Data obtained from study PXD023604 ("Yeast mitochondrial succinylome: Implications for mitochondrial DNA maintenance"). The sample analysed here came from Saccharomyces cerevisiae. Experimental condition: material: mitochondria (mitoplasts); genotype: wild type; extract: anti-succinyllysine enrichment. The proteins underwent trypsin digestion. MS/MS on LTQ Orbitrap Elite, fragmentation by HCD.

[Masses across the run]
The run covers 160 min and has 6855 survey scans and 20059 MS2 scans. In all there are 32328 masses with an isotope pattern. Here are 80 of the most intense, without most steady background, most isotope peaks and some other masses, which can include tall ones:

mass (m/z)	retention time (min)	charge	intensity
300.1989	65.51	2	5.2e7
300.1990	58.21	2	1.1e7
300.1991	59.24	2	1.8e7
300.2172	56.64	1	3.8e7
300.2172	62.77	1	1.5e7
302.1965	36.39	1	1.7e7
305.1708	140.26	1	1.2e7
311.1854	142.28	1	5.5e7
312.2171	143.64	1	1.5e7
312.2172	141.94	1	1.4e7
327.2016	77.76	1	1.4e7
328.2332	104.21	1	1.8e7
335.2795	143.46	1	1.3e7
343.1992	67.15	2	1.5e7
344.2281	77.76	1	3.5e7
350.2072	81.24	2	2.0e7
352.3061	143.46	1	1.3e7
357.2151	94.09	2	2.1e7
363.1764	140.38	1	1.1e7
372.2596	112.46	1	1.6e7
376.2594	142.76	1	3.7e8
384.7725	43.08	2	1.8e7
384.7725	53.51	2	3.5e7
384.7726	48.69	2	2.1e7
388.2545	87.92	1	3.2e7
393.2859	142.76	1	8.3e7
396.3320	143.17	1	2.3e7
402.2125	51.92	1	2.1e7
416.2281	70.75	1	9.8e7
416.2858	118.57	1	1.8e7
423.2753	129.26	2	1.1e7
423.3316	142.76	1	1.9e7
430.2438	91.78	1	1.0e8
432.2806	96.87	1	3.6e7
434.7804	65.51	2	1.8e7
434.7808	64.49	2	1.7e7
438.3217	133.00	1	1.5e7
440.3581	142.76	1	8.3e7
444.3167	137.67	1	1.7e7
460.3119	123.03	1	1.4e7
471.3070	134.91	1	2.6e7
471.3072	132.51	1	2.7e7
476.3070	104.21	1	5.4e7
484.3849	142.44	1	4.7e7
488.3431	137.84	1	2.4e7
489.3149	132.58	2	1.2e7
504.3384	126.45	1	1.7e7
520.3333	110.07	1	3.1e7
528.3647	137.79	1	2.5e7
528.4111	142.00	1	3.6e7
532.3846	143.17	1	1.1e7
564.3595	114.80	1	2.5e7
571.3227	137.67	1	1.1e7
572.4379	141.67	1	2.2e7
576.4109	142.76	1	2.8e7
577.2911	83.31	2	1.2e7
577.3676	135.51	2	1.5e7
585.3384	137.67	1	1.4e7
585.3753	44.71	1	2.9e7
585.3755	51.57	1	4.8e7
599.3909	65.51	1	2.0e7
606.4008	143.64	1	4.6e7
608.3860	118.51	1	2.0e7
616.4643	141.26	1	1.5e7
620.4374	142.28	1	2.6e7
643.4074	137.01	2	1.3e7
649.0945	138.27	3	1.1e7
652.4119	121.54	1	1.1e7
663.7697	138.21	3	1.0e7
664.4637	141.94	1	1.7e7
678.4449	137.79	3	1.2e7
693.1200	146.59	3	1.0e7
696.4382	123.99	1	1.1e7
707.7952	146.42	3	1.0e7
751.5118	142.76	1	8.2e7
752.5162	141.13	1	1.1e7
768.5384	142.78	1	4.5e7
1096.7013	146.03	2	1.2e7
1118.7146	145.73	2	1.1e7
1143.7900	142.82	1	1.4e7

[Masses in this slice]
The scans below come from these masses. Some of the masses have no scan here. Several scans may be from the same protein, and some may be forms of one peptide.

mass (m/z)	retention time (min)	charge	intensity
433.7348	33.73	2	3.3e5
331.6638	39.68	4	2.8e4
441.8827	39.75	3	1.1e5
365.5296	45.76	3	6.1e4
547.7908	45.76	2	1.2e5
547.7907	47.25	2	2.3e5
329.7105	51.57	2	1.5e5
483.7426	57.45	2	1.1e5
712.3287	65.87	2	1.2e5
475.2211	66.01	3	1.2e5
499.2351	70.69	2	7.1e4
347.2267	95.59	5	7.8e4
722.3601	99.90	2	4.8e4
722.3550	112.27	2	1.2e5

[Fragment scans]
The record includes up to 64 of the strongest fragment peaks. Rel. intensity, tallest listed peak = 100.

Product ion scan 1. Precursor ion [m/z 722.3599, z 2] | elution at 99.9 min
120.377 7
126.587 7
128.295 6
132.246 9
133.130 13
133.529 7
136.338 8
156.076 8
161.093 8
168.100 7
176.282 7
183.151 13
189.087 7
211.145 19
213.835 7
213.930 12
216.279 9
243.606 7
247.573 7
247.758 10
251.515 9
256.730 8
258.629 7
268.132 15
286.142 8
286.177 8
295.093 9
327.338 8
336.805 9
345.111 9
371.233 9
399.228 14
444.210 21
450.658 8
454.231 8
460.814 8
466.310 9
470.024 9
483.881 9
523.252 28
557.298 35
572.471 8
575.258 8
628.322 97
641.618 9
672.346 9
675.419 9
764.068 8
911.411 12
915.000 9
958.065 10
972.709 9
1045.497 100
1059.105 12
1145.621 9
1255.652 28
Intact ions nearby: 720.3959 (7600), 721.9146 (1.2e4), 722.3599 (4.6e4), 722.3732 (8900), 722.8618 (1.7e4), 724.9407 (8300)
Matched peaks:
y8	1045.497
y8^2+	523.252
y10 +PL	1255.652
y10^2+	628.322
b2 +TS	189.087
b3 +P	286.142
b4 +L	399.228
b3-H2O	268.132
b8-H2O^2+	454.231
a2	161.093
a4	371.233
int. PL-CO	183.151
int. PL	211.145
Top hit: TSPLPDKWANSK[Succinyl], tentative, 55%; or TSPLPDK[Succinyl]WANSK, speculative, 35%

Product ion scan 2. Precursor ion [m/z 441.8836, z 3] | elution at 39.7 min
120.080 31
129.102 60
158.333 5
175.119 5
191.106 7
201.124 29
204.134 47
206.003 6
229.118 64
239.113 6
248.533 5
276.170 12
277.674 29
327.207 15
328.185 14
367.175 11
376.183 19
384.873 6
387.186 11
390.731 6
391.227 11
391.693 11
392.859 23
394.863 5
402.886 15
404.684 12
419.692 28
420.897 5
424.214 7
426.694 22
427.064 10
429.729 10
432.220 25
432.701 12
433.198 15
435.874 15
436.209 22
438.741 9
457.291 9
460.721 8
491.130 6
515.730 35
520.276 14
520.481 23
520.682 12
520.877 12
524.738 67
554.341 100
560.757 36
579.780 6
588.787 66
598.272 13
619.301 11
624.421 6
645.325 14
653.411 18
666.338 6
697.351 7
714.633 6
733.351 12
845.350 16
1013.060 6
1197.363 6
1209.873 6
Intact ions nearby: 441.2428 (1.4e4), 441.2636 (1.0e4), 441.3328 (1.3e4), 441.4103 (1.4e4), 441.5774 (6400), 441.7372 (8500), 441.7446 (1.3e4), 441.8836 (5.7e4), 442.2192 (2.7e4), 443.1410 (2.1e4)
Matched peaks:
y2 +GK	204.134
y4 +GD	376.183
y6 +DK	619.301
y7 +N	733.351
y7^2+	367.175
y9^2+ +EW	524.738
y10^2+ +K	588.787
y10^3+	392.859
b2 +FK	276.170
b9^2+	560.757
y1-H2O	129.102
y9-H2O^2+	515.730
y10-H2O^2+	579.780
parent-H2O^3+	435.874
parent-NH3^3+	436.209
imm F	120.080
Top hit: FKEWNDKGDGK, firm, 98%

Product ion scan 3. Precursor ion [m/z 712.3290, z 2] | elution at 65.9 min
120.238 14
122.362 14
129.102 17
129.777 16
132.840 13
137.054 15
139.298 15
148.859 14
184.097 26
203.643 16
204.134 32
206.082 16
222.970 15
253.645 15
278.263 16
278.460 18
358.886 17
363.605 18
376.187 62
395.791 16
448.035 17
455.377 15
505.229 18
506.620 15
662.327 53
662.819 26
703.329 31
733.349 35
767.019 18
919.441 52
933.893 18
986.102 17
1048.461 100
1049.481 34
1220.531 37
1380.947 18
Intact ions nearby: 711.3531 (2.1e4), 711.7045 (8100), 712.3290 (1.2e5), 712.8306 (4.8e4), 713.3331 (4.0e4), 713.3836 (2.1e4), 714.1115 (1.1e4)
Against scan 2, this peptide measures about 100.01 Da heavier. Shared peaks include that scan's y2 and y7. Shifted by that mass: scan 2's b2 to 376.187.
Matched peaks:
y2 +GK	204.134
y7	733.349
y8 +W	919.441
b2 +FK[Succinyl]	376.187
b3 +E	505.229
b7	1048.461
b9 +GD	1220.531
y1-H2O	129.102
parent-H2O^2+	703.329
Top hit: FK[Succinyl]EWNDKGDGK, firm, 99%

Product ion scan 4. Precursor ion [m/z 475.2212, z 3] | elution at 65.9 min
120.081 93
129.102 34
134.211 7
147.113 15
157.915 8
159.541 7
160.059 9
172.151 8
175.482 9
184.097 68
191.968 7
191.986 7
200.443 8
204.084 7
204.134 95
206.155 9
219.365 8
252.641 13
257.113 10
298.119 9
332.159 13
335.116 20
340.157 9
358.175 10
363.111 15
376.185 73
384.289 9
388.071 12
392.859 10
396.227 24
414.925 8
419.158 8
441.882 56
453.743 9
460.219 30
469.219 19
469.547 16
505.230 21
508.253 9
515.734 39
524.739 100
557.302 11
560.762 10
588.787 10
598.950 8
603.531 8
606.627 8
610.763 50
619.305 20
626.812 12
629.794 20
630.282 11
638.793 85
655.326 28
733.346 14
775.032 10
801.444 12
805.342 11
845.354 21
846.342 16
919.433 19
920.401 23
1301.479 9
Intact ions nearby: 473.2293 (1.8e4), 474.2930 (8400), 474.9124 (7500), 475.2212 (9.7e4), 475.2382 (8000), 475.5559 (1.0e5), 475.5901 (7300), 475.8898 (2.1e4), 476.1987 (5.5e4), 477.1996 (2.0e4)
The same neutral mass as scan 3, at another charge and at about the same time. The peaks in common include that scan's b2, b3, y2, y7 and y8.
Matched peaks:
y1 +K	147.113
y2 +G	204.134
y5^2+ +KGD	252.641
y6 +D	619.305
y7 +N	733.346
y8 +W	919.433
y8^2+	460.219
y10^2+ +K[Succinyl]E	638.793
b2 +FK[Succinyl]	376.185
b3 +E	505.230
b5 +WN	805.342
b7^2+ +DK	524.739
b9^2+ +GD	610.763
y1-H2O	129.102
y10-H2O^2+	629.794
b2-H2O	358.175
b7-H2O^2+	515.734
parent-H2O^3+	469.219
parent-NH3^3+	469.547
imm F	120.081
Top hit: FK[Succinyl]EWNDKGDGK, firm, 99%

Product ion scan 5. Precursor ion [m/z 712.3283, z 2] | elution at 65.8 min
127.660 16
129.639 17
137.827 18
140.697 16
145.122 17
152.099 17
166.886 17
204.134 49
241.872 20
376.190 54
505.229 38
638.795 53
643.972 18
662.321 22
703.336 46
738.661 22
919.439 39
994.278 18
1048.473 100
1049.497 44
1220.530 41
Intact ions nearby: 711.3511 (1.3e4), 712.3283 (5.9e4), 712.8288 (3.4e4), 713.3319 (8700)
Same neutral mass as scan 4, at another charge and at about the same time. Shared peaks include that scan's b2, b3, y2, y8 and y10^2+.
Matched peaks:
y2 +GK	204.134
y8	919.439
y10^2+ +K[Succinyl]E	638.795
b2 +FK[Succinyl]	376.190
b3 +E	505.229
b7	1048.473
b9 +GD	1220.530
parent-H2O^2+	703.336
Top hit: FK[Succinyl]EWNDKGDGK, firm, 99%

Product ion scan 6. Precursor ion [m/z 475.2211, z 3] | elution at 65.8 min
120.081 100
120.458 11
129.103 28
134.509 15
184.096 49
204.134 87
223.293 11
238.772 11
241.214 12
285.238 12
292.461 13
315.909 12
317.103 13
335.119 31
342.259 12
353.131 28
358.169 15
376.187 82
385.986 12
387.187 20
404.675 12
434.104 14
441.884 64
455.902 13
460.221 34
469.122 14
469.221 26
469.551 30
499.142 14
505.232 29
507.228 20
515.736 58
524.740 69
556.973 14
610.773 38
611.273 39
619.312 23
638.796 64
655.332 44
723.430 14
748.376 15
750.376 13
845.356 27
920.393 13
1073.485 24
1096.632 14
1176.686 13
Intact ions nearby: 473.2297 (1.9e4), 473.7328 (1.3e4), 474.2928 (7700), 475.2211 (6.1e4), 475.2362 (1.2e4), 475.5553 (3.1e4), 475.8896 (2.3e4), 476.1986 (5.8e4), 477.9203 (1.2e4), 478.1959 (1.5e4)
Same precursor as scan 4 and at about the same time. Recurring here: scan 4's b2, b3, b7^2+, b9^2+, y2, y6, y8^2+ and y10^2+.
Matched peaks:
y2 +GK	204.134
y6	619.312
y8^2+ +WN	460.221
y10^2+ +K[Succinyl]E	638.796
b2 +FK[Succinyl]	376.187
b3 +E	505.232
b6 +WND	920.393
b7^2+ +K	524.740
b9^2+ +GD	610.773
y1-H2O	129.103
b2-H2O	358.169
b7-H2O^2+	515.736
parent-H2O^3+	469.221
parent-NH3^3+	469.551
imm F	120.081
b9^2+ isotope	611.273
Top hit: FK[Succinyl]EWNDKGDGK, firm, 99%

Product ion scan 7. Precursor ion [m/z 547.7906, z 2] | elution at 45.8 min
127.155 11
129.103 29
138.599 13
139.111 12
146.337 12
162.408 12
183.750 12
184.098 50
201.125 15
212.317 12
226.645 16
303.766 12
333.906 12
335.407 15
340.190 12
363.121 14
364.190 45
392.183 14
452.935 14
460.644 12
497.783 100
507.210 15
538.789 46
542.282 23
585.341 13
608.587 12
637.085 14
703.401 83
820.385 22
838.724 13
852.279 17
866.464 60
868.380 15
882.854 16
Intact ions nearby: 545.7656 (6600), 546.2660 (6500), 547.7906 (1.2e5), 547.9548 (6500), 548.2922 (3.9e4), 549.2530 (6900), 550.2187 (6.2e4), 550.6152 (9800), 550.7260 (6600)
Matched peaks:
y6	703.401
y7 +Y	866.464
b2 +K[Succinyl]Y	392.183
b3 +D	507.210
y1-H2O	129.103
a1	201.125
a2	364.190
parent-H2O^2+	538.789
Top hit: K[Succinyl]YDEALKK, firm, 98%

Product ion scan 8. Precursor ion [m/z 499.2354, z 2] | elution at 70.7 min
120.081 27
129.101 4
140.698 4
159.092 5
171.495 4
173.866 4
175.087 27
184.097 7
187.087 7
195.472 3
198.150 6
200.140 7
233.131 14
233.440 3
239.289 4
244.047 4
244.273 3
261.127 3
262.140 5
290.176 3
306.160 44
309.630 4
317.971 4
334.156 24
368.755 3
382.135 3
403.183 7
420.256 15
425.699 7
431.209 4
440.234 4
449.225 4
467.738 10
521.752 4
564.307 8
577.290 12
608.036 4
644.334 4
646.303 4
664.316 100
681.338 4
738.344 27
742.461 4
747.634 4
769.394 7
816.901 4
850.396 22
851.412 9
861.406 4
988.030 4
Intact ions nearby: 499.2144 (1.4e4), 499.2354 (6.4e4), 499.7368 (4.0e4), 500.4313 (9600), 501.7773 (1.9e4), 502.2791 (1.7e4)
Matched peaks:
y2 +KD	262.140
y4 +SK[Succinyl]	577.290
y5 +S	664.316
y6 +W	850.396
y6^2+	425.699
b2 +FW	334.156
y5-H2O	646.303
a2	306.160
int. SSK[Succinyl]	403.183
imm F	120.081
imm W	159.092
Top hit: FWSSK[Succinyl]KD, good, 90%

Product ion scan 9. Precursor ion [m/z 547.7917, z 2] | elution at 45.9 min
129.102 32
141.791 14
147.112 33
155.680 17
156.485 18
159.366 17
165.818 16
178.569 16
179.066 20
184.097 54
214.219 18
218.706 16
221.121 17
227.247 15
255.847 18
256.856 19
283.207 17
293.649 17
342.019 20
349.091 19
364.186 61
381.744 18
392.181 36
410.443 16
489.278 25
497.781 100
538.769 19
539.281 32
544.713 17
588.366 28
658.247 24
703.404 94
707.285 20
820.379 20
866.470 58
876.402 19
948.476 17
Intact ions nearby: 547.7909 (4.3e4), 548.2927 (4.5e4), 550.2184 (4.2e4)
Same precursor as scan 7 and at about the same time. Recurring here: scan 7's b2, y6 and y7.
Matched peaks:
y1 +K	147.112
y5	588.366
y6 +D	703.404
y7 +Y	866.470
b2 +K[Succinyl]Y	392.181
b5 +DEA	707.285
b6 +L	820.379
b7 +K	948.476
y1-H2O	129.102
a2	364.186
parent-NH3^2+	539.281
Top hit: K[Succinyl]YDEALKK, firm, 98%

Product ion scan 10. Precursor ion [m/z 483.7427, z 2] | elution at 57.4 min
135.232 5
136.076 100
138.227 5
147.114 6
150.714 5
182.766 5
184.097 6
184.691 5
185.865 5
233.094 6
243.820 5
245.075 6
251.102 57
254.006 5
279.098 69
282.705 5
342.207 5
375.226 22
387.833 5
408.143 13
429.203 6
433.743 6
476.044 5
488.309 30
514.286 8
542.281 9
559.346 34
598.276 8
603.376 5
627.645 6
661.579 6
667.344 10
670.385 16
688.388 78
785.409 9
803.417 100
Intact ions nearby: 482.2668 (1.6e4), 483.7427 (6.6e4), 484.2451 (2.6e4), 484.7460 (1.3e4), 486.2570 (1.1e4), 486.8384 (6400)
Matched peaks:
y1 +K	147.114
y2 +K[Succinyl]	375.226
y3 +L	488.309
y4 +A	559.346
y5 +E	688.388
y6 +D	803.417
b2 +YD	279.098
b3 +E	408.143
y5-H2O	670.385
y6-H2O	785.409
a2	251.102
int. DE	245.075
int. EALK[Succinyl]	542.281
imm Y	136.076
Top hit: YDEALK[Succinyl]K, firm, 98%

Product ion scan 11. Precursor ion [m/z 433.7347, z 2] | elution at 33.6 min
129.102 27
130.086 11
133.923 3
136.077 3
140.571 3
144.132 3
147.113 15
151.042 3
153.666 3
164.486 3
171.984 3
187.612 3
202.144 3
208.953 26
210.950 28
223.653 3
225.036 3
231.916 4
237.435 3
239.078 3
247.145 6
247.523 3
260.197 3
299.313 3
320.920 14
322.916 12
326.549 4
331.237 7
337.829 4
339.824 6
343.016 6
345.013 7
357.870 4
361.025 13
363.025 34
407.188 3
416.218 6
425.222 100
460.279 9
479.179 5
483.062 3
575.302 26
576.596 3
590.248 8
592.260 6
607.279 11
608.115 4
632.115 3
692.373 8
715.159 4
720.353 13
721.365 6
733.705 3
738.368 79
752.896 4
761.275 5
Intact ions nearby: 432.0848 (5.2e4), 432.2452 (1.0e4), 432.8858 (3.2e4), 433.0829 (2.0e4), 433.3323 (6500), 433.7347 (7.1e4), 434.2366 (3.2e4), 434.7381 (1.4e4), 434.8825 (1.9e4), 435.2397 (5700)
Matched peaks:
y1 +K	147.113
y2 +L	260.197
y3 +A	331.237
y4 +E	460.279
y5 +D	575.302
y6 +Y	738.368
b3 +KYD	407.188
b5 +EA	607.279
b6 +L	720.353
y1-H2O	129.102
y1-NH3	130.086
b5-NH3	590.248
parent-NH3^2+	425.222
int. YDEA	479.179
imm Y	136.077
Top hit: KYDEALK, firm, 99%

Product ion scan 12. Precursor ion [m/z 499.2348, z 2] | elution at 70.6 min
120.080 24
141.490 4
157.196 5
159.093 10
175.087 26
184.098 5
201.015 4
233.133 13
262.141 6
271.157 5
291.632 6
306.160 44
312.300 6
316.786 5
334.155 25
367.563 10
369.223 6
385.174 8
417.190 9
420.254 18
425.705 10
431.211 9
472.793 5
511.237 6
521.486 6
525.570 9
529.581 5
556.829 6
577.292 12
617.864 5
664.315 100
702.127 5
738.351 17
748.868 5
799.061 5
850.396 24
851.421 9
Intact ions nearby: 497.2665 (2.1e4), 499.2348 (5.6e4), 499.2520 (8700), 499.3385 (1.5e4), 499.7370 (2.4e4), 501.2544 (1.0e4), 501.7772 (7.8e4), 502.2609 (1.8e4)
The same precursor as scan 8 and at about the same time. Shared peaks include that scan's b2, y2, y4, y5, y6 and y6^2+.
Matched peaks:
y2 +KD	262.141
y4 +SK[Succinyl]	577.292
y5 +S	664.315
y6 +W	850.396
y6^2+	425.705
b2 +FW	334.155
y6-NH3^2+	417.190
a2	306.160
imm F	120.080
imm W	159.093
Top hit: FWSSK[Succinyl]KD, good, 90%; or FWSSKK[Succinyl]D, speculative, 5%

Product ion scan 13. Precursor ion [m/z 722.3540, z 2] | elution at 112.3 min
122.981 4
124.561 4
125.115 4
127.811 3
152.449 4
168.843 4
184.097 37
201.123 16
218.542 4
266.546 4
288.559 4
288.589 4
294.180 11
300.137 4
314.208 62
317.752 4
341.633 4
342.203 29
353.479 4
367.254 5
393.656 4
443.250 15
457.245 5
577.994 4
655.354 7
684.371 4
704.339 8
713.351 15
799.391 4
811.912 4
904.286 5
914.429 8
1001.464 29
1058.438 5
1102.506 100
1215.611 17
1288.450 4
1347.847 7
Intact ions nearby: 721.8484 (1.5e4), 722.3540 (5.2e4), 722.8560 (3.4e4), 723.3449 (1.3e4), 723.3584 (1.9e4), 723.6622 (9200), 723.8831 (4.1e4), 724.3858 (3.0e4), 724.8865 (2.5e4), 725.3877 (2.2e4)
Matched peaks:
y2 +FK	294.180
y3 +Y	457.245
y5 +LN	684.371
y6 +D	799.391
y7 +D	914.429
y8 +S	1001.464
y9 +T	1102.506
b2 +K[Succinyl]L	342.203
b3 +T	443.250
a1	201.123
a2	314.208
parent-H2O^2+	713.351
Top hit: K[Succinyl]LTSDDLNYFK, firm, 99%

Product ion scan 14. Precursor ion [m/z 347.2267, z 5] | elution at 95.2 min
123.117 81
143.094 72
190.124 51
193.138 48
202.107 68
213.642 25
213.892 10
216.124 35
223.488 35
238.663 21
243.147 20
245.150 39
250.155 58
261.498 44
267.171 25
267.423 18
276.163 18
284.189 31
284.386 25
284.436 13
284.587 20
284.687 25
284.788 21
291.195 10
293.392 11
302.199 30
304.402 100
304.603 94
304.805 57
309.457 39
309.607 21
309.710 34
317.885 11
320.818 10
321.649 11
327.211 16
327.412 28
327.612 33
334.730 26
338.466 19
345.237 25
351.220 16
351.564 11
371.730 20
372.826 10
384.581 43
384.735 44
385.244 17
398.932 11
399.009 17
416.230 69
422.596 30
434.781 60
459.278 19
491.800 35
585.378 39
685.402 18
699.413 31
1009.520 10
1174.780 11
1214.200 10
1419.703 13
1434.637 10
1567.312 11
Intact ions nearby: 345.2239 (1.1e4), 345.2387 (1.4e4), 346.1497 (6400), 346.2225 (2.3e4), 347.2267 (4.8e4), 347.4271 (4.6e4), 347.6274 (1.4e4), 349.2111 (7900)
Matched peaks: none made
Top hit: unknown

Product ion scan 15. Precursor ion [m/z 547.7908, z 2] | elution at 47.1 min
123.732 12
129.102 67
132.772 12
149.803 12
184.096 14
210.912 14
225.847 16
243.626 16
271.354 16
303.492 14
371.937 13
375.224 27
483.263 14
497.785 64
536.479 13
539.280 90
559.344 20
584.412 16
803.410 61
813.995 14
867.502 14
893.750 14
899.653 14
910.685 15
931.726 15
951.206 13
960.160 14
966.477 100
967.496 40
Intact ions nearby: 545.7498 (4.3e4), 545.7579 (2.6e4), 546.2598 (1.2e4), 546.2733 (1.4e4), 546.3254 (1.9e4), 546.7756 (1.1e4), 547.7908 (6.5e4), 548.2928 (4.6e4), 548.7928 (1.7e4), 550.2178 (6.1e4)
Compared with scan 10, the neutral mass is about 128.10 Da heavier. Recurring here: that scan's y2, y4 and y6.
Matched peaks:
y2 +K[Succinyl]K	375.224
y4 +AL	559.344
y6 +DE	803.410
y7 +Y	966.477
y1-H2O	129.102
parent-NH3^2+	539.280
Top hit: KYDEALK[Succinyl]K, fair, 75%; or KYDEALKK[Succinyl], speculative, 20%

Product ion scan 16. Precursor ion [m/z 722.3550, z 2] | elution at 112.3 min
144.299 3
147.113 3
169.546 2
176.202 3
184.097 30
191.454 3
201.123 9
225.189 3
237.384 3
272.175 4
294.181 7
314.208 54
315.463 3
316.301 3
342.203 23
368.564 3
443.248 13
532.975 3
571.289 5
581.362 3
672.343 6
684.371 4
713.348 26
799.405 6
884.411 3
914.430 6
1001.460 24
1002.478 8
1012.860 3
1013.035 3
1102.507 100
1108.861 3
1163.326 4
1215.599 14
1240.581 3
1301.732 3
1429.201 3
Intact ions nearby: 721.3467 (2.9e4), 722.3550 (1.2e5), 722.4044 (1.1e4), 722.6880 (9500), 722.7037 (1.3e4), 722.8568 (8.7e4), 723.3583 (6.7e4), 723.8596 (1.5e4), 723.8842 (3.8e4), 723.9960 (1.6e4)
Same precursor as scan 13 and at about the same time. Shared peaks include that scan's b2, b3, y2, y5, y6, y7, y8 and y9.
Matched peaks:
y1 +K	147.113
y2 +F	294.181
y4 +NY	571.289
y5 +L	684.371
y6 +D	799.405
y7 +D	914.430
y8 +S	1001.460
y9 +T	1102.507
y10 +L	1215.599
b2 +K[Succinyl]L	342.203
b3 +T	443.248
a1	201.123
a2	314.208
parent-H2O^2+	713.348
Top hit: K[Succinyl]LTSDDLNYFK, firm, 99%

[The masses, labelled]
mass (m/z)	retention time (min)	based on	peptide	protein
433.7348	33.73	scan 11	KYDEALK	OM45
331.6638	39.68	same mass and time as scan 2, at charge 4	FKEWNDKGDGK	OM45
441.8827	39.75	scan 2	FKEWNDKGDGK	OM45
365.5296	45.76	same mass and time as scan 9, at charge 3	K[Succinyl]YDEALKK	OM45
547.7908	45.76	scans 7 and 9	K[Succinyl]YDEALKK	OM45
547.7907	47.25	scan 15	KYDEALK[Succinyl]K (site uncertain)	OM45
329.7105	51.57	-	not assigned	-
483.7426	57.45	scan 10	YDEALK[Succinyl]K	OM45
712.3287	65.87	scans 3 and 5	FK[Succinyl]EWNDKGDGK	OM45
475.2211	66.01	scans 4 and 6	FK[Succinyl]EWNDKGDGK	OM45
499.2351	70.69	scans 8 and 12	FWSSK[Succinyl]KD	OM45
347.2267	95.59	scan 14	not assigned	-
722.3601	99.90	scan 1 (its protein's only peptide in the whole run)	TSPLPDKWANSK[Succinyl] (site uncertain)	SDH5 (rests on one peptide)
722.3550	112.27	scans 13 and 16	K[Succinyl]LTSDDLNYFK	DLD2

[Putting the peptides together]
- Scans 2, 3, 4, 5, 6, 7, 8, 9, 10, 11, 12 and 15: 5 peptides of Mitochondrial outer membrane protein OM45 (OM45, P16547). These scans cover residues 361-368 and 376-393 of its 393 residues.